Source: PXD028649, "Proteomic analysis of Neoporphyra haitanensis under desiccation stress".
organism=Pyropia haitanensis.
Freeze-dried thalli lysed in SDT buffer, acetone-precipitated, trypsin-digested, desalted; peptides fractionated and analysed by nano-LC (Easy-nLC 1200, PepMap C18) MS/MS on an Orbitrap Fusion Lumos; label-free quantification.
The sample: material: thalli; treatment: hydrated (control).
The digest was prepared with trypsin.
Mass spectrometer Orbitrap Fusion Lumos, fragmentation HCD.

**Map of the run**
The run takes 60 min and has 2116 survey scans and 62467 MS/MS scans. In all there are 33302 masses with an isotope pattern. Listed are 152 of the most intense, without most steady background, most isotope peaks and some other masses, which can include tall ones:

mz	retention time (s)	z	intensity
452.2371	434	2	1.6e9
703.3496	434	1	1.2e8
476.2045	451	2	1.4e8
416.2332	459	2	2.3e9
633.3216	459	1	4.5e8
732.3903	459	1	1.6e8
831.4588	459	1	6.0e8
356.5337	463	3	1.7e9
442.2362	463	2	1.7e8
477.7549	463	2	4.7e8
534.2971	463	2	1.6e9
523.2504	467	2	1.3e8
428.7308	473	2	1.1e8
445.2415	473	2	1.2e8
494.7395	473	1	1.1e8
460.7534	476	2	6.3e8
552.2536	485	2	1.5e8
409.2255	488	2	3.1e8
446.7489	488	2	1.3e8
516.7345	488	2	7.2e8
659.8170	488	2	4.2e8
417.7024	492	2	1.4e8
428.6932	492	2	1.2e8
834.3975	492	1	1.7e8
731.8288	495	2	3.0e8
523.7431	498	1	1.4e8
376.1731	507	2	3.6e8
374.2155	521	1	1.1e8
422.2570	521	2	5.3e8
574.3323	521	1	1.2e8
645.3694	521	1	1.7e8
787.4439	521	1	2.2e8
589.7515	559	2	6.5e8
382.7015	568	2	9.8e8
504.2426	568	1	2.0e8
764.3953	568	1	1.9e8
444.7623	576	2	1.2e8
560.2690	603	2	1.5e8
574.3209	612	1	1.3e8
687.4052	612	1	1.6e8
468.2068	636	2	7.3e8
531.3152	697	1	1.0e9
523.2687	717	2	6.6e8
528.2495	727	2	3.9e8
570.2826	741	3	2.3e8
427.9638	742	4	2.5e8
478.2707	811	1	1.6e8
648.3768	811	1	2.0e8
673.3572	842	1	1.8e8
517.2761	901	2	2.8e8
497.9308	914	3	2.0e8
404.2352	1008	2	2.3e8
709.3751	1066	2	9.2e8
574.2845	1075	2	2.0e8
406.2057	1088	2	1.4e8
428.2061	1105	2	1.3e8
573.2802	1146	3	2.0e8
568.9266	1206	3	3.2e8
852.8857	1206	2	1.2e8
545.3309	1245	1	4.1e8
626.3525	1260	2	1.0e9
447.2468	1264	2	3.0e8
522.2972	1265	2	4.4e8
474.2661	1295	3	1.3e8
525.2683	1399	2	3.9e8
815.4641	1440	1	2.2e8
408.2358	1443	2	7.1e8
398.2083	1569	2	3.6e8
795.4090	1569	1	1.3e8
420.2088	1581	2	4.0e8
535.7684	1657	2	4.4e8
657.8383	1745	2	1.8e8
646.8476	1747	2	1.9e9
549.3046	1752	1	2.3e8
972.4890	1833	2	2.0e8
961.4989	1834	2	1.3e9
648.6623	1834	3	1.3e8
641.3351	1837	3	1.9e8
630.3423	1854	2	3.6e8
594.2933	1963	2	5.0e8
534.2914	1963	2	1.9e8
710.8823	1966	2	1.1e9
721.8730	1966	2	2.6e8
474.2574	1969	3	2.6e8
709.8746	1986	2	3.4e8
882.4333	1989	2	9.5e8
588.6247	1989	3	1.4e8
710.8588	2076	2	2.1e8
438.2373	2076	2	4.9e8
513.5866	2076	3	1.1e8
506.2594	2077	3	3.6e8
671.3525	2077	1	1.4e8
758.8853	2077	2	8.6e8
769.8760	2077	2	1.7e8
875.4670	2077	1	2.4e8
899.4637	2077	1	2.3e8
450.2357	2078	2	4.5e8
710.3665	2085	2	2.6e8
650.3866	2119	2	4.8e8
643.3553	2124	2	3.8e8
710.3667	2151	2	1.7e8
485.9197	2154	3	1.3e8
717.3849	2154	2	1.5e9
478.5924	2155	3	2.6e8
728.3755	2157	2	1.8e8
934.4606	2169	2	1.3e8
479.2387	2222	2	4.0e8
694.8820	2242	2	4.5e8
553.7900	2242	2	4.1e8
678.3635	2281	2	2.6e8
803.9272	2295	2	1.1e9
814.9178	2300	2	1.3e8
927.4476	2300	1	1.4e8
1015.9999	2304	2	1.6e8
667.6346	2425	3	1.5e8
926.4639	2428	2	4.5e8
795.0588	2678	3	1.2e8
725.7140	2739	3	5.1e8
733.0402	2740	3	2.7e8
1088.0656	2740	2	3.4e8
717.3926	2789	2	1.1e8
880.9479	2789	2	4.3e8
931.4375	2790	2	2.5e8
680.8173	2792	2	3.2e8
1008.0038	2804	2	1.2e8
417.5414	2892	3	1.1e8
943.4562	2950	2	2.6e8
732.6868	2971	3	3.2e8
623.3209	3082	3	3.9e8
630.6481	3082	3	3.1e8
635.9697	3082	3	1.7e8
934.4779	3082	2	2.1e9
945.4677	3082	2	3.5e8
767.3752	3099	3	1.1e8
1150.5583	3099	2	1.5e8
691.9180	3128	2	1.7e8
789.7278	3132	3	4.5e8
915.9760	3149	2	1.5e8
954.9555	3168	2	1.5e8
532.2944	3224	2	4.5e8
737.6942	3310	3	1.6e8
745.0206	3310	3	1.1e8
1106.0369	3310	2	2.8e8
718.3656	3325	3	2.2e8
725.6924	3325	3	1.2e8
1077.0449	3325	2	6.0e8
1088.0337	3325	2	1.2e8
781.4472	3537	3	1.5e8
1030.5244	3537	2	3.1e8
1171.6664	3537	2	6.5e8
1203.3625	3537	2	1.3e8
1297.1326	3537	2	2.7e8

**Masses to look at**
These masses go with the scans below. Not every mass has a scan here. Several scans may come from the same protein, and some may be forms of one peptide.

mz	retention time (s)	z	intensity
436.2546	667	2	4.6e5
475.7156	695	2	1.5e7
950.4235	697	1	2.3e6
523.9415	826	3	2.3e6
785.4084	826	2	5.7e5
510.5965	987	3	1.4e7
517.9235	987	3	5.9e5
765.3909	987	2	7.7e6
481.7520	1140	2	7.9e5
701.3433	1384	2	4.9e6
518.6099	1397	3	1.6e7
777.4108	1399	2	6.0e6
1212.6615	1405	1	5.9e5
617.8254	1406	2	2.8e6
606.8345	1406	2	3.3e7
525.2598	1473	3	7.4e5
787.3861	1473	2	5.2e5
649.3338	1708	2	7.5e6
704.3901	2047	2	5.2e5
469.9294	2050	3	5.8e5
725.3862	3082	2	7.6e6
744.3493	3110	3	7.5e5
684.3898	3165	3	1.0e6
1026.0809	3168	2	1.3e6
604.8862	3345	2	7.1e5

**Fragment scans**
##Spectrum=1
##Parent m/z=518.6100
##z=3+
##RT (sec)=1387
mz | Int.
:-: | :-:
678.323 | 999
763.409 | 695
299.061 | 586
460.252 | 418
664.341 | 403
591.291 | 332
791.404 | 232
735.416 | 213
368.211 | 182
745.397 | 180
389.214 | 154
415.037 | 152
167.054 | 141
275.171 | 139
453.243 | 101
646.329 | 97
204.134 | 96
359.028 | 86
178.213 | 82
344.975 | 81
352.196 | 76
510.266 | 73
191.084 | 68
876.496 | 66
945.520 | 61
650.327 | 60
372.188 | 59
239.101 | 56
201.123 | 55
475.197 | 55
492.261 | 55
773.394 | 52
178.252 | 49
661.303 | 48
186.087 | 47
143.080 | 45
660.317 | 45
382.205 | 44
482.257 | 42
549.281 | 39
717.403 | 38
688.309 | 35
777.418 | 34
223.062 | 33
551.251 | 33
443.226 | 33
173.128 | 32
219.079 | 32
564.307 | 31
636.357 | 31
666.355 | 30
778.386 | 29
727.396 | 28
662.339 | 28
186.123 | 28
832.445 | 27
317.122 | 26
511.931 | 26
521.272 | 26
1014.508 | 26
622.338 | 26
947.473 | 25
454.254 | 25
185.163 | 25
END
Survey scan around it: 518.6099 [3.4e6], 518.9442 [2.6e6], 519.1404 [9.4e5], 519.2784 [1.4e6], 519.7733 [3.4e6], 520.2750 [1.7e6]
Proposed sequence: LTHTGPGVLSMANAGK (0.99)
Peak identities: internal LS-CO (173.128), internal AN (186.087), y2-H2O (186.123), internal SM-CO (191.084), internal LS (201.123), y2 (204.134), internal SM (219.079), y3 (275.171), b3 (352.196), y4-NH3 (372.188), b8++ (382.205), y4 (389.214), y5-NH3 (443.226), b4 (453.243), y5 (460.252), b5-H2O (492.261), b5 (510.266), y6 (591.291), b7-H2O (646.329), y7-H2O (660.317), y7-NH3 (661.303), b7 (664.341), y7 (678.323), a8 (735.416), b8-H2O (745.397), b8 (763.409), y8-H2O (773.394), y8 (791.404), b9 (876.496), b10-H2O (945.520)

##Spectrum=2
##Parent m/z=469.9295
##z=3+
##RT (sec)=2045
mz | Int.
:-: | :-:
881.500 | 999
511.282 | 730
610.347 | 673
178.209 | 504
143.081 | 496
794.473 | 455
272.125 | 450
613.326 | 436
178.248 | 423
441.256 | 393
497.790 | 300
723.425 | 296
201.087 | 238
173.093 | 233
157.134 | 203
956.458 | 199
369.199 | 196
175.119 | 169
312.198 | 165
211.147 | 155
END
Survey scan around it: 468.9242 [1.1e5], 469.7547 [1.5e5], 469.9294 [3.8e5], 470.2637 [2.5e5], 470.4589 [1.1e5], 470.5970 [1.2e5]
Proposed sequence: AAEAALSALVHQAR (0.99)
Peak identities: b2 (143.081), internal AE-CO (173.093), y1 (175.119), internal AE (201.087), b3 (272.125), y8++ (441.256), y9++ (497.790), y4 (511.282), y5 (610.347), y6 (723.425), y7 (794.473), y8 (881.500)

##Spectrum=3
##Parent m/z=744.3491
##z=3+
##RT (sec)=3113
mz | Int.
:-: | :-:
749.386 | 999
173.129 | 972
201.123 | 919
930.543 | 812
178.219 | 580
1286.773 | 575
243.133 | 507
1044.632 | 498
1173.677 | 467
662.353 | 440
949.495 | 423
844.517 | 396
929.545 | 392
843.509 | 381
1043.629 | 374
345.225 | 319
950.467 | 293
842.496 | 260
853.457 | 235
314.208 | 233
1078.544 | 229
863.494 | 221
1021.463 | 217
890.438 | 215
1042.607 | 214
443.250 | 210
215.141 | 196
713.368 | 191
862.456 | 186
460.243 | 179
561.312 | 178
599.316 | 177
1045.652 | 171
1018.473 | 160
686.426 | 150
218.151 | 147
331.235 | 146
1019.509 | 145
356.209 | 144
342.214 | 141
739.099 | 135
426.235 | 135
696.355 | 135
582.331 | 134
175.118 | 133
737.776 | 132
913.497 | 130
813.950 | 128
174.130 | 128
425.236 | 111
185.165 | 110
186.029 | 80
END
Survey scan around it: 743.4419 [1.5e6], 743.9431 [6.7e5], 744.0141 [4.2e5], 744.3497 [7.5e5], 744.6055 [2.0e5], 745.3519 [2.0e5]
Proposed sequence: VSLETSSMDAMESLSTTDIGR as its M+1 isotope (0.90)
Peak identities: y1 (175.118), y3 (345.225), y4 (460.243), y6 (662.353), y7 (749.386), y8 (862.456), y9 (949.495), b10 (1021.463), y10 (1078.544)

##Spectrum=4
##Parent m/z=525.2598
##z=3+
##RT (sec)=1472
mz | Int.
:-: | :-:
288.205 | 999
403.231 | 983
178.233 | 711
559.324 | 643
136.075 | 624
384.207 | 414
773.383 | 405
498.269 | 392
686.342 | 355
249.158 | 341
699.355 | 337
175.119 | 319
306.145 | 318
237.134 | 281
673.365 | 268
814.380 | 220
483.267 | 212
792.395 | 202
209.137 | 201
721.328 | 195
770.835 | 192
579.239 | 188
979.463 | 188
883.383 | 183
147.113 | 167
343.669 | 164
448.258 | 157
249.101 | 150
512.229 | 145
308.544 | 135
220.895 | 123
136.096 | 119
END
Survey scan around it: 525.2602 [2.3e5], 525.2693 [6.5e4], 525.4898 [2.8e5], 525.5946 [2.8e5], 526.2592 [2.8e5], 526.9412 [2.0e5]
Proposed sequence: FVHVTDDSNGVDLR (0.99)
Peak identities: y1 (175.119), internal VH (237.134), y2 (288.205), b3 (384.207), y3 (403.231), b4 (483.267), y5 (559.324), y6 (673.365), b6 (699.355), b7 (814.380)

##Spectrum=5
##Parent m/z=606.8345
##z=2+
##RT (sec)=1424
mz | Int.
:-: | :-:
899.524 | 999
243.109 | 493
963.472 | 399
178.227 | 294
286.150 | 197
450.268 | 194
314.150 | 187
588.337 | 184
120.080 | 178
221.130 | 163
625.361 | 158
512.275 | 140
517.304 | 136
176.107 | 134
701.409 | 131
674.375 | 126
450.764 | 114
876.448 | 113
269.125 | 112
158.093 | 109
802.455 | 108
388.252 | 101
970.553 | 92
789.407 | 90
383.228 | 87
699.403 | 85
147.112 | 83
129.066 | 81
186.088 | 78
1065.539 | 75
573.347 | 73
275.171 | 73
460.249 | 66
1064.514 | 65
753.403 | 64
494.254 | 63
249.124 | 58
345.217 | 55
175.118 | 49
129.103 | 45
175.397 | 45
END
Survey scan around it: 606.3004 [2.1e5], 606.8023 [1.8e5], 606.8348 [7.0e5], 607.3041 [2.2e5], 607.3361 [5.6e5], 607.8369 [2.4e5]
Proposed sequence: GANAPTLAEIQK (0.99)
Peak identities: b2 (129.066), y1-H2O (129.103), y1 (147.112), internal AN-CO (158.093), internal AN (186.088), b3 (243.109), y2 (275.171), a4 (286.150), b4 (314.150), internal APTL (383.228), y3 (388.252), y8++ (450.268), internal PTLAE (512.275), y4 (517.304), y5 (588.337), y6 (701.409), y7 (802.455), y8 (899.524), y9 (970.553)

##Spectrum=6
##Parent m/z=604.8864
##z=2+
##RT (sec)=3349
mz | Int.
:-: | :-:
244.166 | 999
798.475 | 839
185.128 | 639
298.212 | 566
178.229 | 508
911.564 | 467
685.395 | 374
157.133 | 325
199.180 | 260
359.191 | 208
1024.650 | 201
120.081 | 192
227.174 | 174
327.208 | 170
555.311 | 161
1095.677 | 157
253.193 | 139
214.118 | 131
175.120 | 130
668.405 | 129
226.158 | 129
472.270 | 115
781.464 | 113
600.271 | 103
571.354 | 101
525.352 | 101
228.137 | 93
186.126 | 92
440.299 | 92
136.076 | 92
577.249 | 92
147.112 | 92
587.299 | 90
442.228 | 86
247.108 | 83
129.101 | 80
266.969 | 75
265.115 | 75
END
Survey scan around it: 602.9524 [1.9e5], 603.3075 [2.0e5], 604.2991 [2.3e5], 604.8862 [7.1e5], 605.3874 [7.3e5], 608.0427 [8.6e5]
Proposed sequence: LALILNVIDPK (0.99)
Peak identities: y1-H2O (129.101), y1 (147.112), a2 (157.133), b2 (185.128), internal LI-CO (199.180), internal NV (214.118), internal LI (227.174), y2 (244.166), b3 (298.212), y3 (359.191), internal NVID (442.228), y4 (472.270), y5 (571.354), y6 (685.395), y7 (798.475), y8 (911.564), y9 (1024.650), y10 (1095.677)

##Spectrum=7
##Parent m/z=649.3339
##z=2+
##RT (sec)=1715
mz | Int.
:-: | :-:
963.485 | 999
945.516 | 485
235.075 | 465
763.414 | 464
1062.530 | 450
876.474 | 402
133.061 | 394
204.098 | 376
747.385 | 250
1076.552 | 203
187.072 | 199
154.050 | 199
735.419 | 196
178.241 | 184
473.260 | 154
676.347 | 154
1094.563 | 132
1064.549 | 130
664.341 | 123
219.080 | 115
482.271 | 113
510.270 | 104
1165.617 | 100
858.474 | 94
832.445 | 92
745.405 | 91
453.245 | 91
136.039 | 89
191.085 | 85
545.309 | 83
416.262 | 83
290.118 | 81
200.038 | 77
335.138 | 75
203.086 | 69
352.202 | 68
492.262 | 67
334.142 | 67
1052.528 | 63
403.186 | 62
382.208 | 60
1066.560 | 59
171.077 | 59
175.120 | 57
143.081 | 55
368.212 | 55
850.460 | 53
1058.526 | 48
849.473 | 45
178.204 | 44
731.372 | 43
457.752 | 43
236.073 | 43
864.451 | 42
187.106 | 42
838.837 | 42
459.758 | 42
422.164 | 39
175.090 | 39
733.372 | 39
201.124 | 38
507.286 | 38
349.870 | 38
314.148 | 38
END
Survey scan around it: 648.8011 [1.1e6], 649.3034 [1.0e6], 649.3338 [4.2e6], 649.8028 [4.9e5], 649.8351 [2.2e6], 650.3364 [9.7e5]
Against scan 1, the neutral mass is about 256.15 Da lighter. Recurring here: that scan's b3, b4, b5, b7, b8 and b8++. Shifted by that mass: scan 1's y4 to 133.061 (y1 here), y5 to 204.098 (y2 here), y6 to 335.138 (y3 here), y7 to 422.164 (y4 here).
Proposed sequence: LTHTGPGVLSMAN (0.99)
Peak identities: y1 (133.061), y2-NH3 (187.072), y2 (204.098), internal SMA (290.118), y3 (335.138), b3 (352.202), b8++ (382.208), y4 (422.164), b4 (453.245), b10-H2O++ (473.260), b10++ (482.271), b5-H2O (492.262), b5 (510.270), b7 (664.341), a8 (735.419), b8-H2O (745.405), b8 (763.414), b9-H2O (858.474), b10-H2O (945.516), b11-H2O (1076.552), b11 (1094.563), b12 (1165.617)

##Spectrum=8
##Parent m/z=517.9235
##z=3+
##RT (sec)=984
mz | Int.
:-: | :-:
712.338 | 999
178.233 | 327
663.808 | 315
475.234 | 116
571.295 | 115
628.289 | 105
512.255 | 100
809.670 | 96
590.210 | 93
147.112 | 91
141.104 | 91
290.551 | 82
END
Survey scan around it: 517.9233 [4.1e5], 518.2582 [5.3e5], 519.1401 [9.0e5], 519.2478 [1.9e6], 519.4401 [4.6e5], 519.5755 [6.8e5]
Proposed sequence: KPAATFIDDNPNAR, carrying a sodium ion in place of a proton (+21.982 Da) at an undetermined site (0.40); else none of these (0.60)
Peak identities: p-NH3+++ (512.255), y5 (571.295), y11++ (628.289), y12++ (663.808), y13++ (712.338)

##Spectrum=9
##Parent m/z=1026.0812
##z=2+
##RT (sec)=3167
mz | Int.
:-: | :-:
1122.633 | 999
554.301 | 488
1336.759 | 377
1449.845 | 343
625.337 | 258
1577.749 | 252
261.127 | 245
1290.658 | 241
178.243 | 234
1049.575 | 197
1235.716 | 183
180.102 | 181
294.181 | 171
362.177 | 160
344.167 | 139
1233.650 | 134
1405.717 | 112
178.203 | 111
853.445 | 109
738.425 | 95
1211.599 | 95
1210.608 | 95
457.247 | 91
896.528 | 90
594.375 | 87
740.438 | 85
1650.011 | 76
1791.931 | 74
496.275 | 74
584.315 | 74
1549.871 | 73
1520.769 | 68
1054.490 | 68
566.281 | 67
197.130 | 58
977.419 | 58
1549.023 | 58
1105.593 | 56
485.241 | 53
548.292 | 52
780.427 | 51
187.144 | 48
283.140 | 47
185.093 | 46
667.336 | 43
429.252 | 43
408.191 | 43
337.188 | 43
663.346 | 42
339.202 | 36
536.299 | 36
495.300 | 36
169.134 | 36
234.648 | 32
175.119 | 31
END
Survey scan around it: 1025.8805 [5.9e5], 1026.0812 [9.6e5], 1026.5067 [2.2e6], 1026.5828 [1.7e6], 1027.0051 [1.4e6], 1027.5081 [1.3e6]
Proposed sequence: GAATTTVITLPEGVGPGAIIGR (0.90)
Peak identities: y1 (175.119), b4-H2O (283.140), internal PGAI (339.202), b6-H2O (485.241), b7-H2O (584.315), y8 (740.438), y10 (896.528), y12-NH3 (1105.593), y12 (1122.633), y13 (1235.716), y14 (1336.759), y15 (1449.845)
Probable second peptide in the scan: LM(ox)TLGDDGPSPVDIAPYFK [z=2] - b2 (261.127), y2 (294.181), b3 (362.177), y3 (457.247), y4 (554.301), y5 (625.337), y7 (853.445), y11 (1233.650), y15 (1577.749)

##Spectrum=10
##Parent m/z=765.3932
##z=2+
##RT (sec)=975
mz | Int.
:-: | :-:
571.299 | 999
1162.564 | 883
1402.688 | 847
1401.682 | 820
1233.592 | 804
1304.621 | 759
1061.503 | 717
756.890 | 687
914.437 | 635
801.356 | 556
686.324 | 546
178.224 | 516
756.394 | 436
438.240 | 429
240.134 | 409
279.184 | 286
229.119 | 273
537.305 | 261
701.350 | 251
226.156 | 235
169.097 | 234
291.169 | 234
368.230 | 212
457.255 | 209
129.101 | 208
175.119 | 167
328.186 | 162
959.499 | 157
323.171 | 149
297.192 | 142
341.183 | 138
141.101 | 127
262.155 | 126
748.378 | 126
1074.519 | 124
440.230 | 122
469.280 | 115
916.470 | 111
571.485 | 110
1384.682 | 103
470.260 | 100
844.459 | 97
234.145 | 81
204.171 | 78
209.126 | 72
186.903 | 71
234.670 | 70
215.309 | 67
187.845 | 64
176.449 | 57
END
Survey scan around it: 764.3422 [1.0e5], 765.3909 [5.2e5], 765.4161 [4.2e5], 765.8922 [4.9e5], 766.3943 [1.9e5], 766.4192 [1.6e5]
Proposed sequence: KPAATFIDDNPNAR (0.99)
Peak identities: internal PA-CO (141.101), internal PA (169.097), y1 (175.119), b2-NH3 (209.126), b2 (226.156), internal ID (229.119), internal PAA (240.134), b3-H2O (279.184), b3 (297.192), internal PAAT (341.183), b4 (368.230), y4-NH3 (440.230), y4 (457.255), b5 (469.280), y5 (571.299), y6 (686.324), y13++ (701.350), p-H2O++ (756.394), p-H2O++ isotope (756.890), y7 (801.356), b8 (844.459), y8 (914.437), b9 (959.499), y9 (1061.503), y10 (1162.564), y11 (1233.592), y12 (1304.621), y13 (1401.682), y13 isotope (1402.688)

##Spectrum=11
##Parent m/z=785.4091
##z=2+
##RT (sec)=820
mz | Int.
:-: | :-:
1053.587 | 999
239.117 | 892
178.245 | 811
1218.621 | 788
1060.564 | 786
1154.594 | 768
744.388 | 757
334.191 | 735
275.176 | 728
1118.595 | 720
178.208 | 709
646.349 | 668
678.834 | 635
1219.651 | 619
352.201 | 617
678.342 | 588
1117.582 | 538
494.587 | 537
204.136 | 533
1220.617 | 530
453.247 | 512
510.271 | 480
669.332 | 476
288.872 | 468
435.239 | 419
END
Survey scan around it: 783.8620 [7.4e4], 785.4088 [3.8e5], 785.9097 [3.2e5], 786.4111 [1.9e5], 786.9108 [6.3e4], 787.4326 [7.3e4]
Against scan 1, the neutral mass is about 16.00 Da heavier. Recurring here: that scan's b3, b4, b5, y2 and y3.
Proposed sequence: LTHTGPGVLSM(ox)ANAGK (0.90)
Peak identities: y2 (204.136), internal TH (239.117), y3 (275.176), b3-H2O (334.191), b3 (352.201), b4-H2O (435.239), b4 (453.247), b5 (510.271), y14-CH4SO++ (646.349), y14-H2O++ (669.332), y14++ (678.342), y11 (1060.564), y12 (1117.582), y12 isotope (1118.595), y13 (1218.621)

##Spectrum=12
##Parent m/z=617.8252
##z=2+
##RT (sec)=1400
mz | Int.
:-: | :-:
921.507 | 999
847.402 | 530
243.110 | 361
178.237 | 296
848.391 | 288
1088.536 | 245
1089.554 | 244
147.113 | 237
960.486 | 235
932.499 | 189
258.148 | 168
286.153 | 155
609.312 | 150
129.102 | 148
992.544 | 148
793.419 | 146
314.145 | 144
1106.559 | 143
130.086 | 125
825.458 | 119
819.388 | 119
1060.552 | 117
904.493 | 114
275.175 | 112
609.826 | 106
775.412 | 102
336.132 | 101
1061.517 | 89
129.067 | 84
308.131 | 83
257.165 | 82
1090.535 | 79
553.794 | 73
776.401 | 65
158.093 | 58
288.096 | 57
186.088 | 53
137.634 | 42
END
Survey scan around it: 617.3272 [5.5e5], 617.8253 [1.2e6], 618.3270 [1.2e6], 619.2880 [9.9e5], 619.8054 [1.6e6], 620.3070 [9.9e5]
Compared with scan 5, this peptide measures about 21.98 Da heavier. Recurring here: that scan's b2, b3, b4, y1 and y2. Shifted by that mass: that scan's y8 to 921.507, y9 to 992.544.
Proposed sequence: GANAPTLAEIQK with a sodium ion in place of a proton (+21.982 Da); the site is not settled (0.90)
Peak identities: b2 (129.067), y1-H2O (129.102), y1-NH3 (130.086), y1 (147.113), internal AN-CO (158.093), internal AN (186.088), b3 (243.110), y2-NH3 (258.148), y2 (275.175), a4 (286.153), b4 (314.145), y10++ (553.794), p-NH3++ (609.312), b9 (847.402), y8-NH3 (904.493), y8 (921.507), b10 (960.486), y9 (992.544), a11 (1060.552), b11 (1088.536), y10-NH3 (1089.554)

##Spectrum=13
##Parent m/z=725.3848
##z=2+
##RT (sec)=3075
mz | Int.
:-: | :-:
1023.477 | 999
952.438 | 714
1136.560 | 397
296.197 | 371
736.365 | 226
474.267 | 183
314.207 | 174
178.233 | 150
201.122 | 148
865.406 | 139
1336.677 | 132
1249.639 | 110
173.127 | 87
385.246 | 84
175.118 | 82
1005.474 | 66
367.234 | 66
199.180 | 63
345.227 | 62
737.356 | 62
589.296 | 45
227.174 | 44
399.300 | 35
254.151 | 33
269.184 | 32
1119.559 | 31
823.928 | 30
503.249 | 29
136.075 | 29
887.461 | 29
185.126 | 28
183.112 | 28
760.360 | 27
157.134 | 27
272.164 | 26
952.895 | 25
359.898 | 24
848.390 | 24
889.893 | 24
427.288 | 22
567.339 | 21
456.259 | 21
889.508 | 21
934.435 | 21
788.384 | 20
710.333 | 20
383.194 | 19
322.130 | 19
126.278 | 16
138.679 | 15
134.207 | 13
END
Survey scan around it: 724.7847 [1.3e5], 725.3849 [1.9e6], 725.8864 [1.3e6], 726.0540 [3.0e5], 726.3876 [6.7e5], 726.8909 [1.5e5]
Proposed sequence: ISLLASEFDEGLR (0.99)
Peak identities: a2 (173.127), y1 (175.118), b2-H2O (183.112), internal LL-CO (199.180), b2 (201.122), internal LL (227.174), b3-H2O (296.197), b3 (314.207), y3 (345.227), internal SLLA (385.246), a4 (399.300), b4 (427.288), y4-H2O (456.259), y4 (474.267), y5 (589.296), y6 (736.365), y7-NH3 (848.390), y7 (865.406), y8-H2O (934.435), y8 (952.438), y9-H2O (1005.474), y9 (1023.477), y10 (1136.560), y11 (1249.639), y12 (1336.677)

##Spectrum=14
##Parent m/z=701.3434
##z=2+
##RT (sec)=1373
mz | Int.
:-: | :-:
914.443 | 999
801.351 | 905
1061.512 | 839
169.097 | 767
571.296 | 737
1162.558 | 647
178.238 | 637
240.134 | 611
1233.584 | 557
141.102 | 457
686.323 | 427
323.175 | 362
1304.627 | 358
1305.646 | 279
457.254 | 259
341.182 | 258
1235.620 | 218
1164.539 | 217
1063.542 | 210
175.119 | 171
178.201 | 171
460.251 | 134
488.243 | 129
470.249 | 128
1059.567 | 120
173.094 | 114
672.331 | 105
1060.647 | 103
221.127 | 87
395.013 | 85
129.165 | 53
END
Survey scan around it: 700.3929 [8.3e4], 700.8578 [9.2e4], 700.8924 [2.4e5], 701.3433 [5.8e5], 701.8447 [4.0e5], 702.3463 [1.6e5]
Compared with scan 10, the neutral mass is about 128.10 Da lighter. Recurring here: scan 10's y5, y6, y7, y8, y9, y10, y11 and y12. Shifted by that mass: that scan's b3 to 169.097 (b2 here), b4 to 240.134 (b3 here), b5 to 341.182 (b4 here).
Proposed sequence: PAATFIDDNPNAR (0.99)
Peak identities: a2 (141.102), b2 (169.097), internal AT (173.094), y1 (175.119), b3 (240.134), b4-H2O (323.175), b4 (341.182), y4 (457.254), b5-H2O (470.249), b5 (488.243), y5 (571.296), y6 (686.323), y7 (801.351), y8 (914.443), y9 (1061.512), y10 (1162.558), y11 (1233.584), y12 (1304.627)

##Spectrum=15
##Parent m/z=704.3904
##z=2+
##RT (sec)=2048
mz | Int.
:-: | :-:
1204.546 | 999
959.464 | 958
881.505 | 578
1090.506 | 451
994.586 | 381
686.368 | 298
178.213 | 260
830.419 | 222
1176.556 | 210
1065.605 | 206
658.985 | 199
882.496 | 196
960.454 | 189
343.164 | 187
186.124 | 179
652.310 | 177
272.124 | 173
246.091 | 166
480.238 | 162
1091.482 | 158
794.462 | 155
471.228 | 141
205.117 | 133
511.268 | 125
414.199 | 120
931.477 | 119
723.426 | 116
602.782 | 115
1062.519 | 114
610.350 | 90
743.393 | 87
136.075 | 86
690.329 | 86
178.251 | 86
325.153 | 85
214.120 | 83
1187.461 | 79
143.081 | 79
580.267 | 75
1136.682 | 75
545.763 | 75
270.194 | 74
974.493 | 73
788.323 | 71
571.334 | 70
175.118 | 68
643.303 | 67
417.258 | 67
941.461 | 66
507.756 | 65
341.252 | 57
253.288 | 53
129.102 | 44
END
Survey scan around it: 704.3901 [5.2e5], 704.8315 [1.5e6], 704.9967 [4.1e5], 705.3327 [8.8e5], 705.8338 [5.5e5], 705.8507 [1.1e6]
Same neutral mass as scan 2, in a different charge state and at about the same time. The peaks in common include that scan's b2, b3, y1, y5, y6, y7 and y8.
Proposed sequence: AAEAALSALVHQAR (0.99)
Peak identities: b2 (143.081), y1 (175.118), b3 (272.124), b4-H2O (325.153), b4 (343.164), b5 (414.199), y4 (511.268), y5 (610.350), y6 (723.426), y7 (794.462), y8 (881.505), y9 (994.586), y10 (1065.605)

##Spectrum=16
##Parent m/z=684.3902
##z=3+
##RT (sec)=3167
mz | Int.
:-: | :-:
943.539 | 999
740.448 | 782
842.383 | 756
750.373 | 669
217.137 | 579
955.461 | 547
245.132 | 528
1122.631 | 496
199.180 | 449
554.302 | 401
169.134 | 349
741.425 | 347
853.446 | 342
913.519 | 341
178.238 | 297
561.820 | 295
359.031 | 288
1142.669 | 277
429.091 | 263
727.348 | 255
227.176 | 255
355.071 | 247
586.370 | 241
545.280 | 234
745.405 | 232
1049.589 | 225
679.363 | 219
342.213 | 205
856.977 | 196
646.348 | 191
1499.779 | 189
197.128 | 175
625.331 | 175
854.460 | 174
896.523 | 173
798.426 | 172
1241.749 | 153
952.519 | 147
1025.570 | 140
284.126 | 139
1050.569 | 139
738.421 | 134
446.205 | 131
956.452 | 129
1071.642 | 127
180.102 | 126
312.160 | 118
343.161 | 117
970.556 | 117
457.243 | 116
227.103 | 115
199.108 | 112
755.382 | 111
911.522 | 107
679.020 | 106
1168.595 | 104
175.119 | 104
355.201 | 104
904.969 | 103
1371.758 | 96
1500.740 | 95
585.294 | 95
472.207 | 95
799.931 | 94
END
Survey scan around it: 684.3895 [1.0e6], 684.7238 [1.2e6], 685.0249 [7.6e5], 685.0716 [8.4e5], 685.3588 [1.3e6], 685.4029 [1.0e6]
Same neutral mass as scan 9, at another charge and at about the same time. Shared peaks include that scan's y1, y8, y10 and y12.
Proposed sequence: GAATTTVITLPEGVGPGAIIGR (0.90)
Peak identities: y1 (175.119), y7++ (342.213), y12++ (561.820), y6 (586.370), y8 (740.448), b9-H2O (798.426), y10 (896.523), b10-H2O (911.522), y11 (1025.570), y12 (1122.631)
Probable second peptide in the scan: LM(ox)TLGDDGPSPVDIAPYFK [z=3] - y3 (457.243), y4 (554.302), y6 (738.421), y7 (853.446), y8 (952.519)

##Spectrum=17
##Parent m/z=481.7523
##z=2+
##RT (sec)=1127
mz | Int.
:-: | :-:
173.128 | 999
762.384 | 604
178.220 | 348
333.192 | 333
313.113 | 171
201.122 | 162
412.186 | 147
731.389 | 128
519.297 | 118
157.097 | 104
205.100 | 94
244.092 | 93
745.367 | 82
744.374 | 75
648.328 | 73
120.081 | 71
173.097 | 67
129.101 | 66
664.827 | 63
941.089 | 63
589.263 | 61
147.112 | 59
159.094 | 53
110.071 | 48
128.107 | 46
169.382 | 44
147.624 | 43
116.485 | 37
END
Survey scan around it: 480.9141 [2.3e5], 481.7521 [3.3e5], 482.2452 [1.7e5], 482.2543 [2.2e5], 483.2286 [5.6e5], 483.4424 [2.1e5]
Proposed sequence: TVNESVWK (0.90)
Peak identities: y1-H2O (129.101), y1 (147.112), immonium W (159.094), a2 (173.128), b2 (201.122), internal NE (244.092), y2 (333.192), y4 (519.297), y5 (648.328), y6-H2O (744.374), y6 (762.384)

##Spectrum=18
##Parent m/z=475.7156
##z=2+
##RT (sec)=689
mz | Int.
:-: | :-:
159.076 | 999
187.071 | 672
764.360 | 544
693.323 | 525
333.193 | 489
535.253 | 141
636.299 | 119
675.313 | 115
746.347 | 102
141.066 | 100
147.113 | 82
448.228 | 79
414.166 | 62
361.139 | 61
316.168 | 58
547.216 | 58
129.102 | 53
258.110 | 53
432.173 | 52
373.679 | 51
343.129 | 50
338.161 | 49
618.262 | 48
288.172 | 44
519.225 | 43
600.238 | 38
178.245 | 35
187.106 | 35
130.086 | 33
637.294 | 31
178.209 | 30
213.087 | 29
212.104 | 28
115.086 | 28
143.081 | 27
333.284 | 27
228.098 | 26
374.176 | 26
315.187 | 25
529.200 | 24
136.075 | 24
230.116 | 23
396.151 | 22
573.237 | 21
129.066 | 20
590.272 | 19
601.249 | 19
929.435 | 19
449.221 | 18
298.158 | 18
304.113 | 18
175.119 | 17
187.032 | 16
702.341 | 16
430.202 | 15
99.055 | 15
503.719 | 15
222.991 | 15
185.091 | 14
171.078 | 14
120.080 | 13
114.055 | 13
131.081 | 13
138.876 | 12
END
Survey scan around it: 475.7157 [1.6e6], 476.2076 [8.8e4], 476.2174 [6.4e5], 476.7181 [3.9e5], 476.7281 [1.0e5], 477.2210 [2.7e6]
Proposed sequence: DAAGTSDWK (0.99)
Peak identities: internal AA-CO (115.086), internal AG (129.066), y1-H2O (129.102), y1-NH3 (130.086), internal AA (143.081), y1 (147.113), a2 (159.076), b2 (187.071), a3 (230.116), b3 (258.110), internal TSD (304.113), y2-NH3 (316.168), y2 (333.193), y6-H2O++ (338.161), internal GTSD (361.139), y7-H2O++ (373.679), y4 (535.253), y5 (636.299), y6-H2O (675.313), y6 (693.323), y7-H2O (746.347), y7 (764.360)

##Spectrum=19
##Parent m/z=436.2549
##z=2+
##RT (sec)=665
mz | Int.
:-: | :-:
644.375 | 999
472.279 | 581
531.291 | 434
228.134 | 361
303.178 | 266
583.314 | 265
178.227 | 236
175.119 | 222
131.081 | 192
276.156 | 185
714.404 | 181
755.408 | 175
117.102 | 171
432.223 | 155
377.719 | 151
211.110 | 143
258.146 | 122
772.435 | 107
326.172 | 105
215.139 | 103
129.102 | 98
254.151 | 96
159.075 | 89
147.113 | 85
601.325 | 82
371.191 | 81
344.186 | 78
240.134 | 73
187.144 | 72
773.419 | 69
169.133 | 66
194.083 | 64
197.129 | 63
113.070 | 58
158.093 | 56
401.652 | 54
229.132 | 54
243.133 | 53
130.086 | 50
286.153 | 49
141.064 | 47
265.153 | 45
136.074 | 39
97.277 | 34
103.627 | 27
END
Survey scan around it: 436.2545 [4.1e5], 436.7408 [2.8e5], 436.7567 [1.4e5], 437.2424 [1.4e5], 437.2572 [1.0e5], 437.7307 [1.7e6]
Proposed sequence: VQIVEQR (0.99)
Peak identities: y1-NH3 (158.093), y1 (175.119), b2-NH3 (211.110), b2 (228.134), y2-NH3 (286.153), y2 (303.178), y6-H2O++ (377.719), y3 (432.223), y4 (531.291), y5 (644.375), y6-NH3 (755.408), y6 (772.435)

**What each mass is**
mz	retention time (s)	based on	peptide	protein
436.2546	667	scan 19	VQIVEQR	chlI
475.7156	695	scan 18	DAAGTSDWK	Uncharacterized protein (A0ACC3CGW6)
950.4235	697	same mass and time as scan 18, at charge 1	DAAGTSDWK	Uncharacterized protein (A0ACC3CGW6)
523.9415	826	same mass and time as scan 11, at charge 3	LTHTGPGVLSM(ox)ANAGK	Peptidyl-prolyl cis-trans isomerase (H9U2Q2)
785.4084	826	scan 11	LTHTGPGVLSM(ox)ANAGK	Peptidyl-prolyl cis-trans isomerase (H9U2Q2)
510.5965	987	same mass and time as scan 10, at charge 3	KPAATFIDDNPNAR	Uncharacterized protein (A0ACC3CGW6)
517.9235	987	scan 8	KPAATFIDDNPNAR + a sodium ion in place of a proton (+21.982 Da) (site open) (only a guess)	Uncharacterized protein (A0ACC3CGW6), if the peptide is right
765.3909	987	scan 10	KPAATFIDDNPNAR	Uncharacterized protein (A0ACC3CGW6)
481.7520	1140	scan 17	TVNESVWK	Uncharacterized protein (A0ACC3BZ39)
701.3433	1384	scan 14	PAATFIDDNPNAR	Uncharacterized protein (A0ACC3CGW6)
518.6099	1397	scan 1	LTHTGPGVLSMANAGK	Peptidyl-prolyl cis-trans isomerase (H9U2Q2)
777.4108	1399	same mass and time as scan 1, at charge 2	LTHTGPGVLSMANAGK	Peptidyl-prolyl cis-trans isomerase (H9U2Q2)
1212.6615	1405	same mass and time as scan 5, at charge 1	GANAPTLAEIQK	Uncharacterized protein (A0ACC3CGW6)
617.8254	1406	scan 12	GANAPTLAEIQK plus a sodium ion in place of a proton (+21.982 Da), site not determined	Uncharacterized protein (A0ACC3CGW6)
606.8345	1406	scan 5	GANAPTLAEIQK	Uncharacterized protein (A0ACC3CGW6)
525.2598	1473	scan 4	FVHVTDDSNGVDLR	Uncharacterized protein (A0ACC3BZ39)
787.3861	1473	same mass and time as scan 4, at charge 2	FVHVTDDSNGVDLR	Uncharacterized protein (A0ACC3BZ39)
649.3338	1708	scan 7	LTHTGPGVLSMAN	Peptidyl-prolyl cis-trans isomerase (H9U2Q2)
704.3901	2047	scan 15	AAEAALSALVHQAR	Uncharacterized protein (A0ACC3BZ39)
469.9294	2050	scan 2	AAEAALSALVHQAR	Uncharacterized protein (A0ACC3BZ39)
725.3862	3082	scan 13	ISLLASEFDEGLR	Uncharacterized protein (A0ACC3BZ39)
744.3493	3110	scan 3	VSLETSSMDAMESLSTTDIGR as its M+1 isotope	Uncharacterized protein (A0ACC3BZ39)
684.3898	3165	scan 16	GAATTTVITLPEGVGPGAIIGR	Uncharacterized protein (A0ACC3BZ39)
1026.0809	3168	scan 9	GAATTTVITLPEGVGPGAIIGR	Uncharacterized protein (A0ACC3BZ39)
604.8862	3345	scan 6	LALILNVIDPK	chlI

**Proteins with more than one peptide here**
- Scans 1, 7 and 11: 2 peptides of Peptidyl-prolyl cis-trans isomerase (H9U2Q2, Pyropia haitanensis). These scans cover residues 90-105 of its 164 residues.
- Scans 2, 3, 4, 9, 13, 15, 16 and 17: 6 peptides of Uncharacterized protein (I4F81_005687, A0ACC3BZ39, Pyropia yezoensis). These scans cover residues 17-38, 162-175, 187-213, 470-477 and 550-570 of its 586 residues.
- Scans 5, 10, 12, 14 and 18: 4 peptides of Uncharacterized protein (I4F81_011650, A0ACC3CGW6, Pyropia yezoensis). These scans cover residues 72-85, 109-120 and 131-139 of its 165 residues. Scan 8 may belong here too.
- Scans 6 and 19: 2 peptides of Mg-protoporphyrin IX chelatase (chlI, M9PR14, Pyropia haitanensis). These scans cover residues 29-39 and 227-233 of its 356 residues.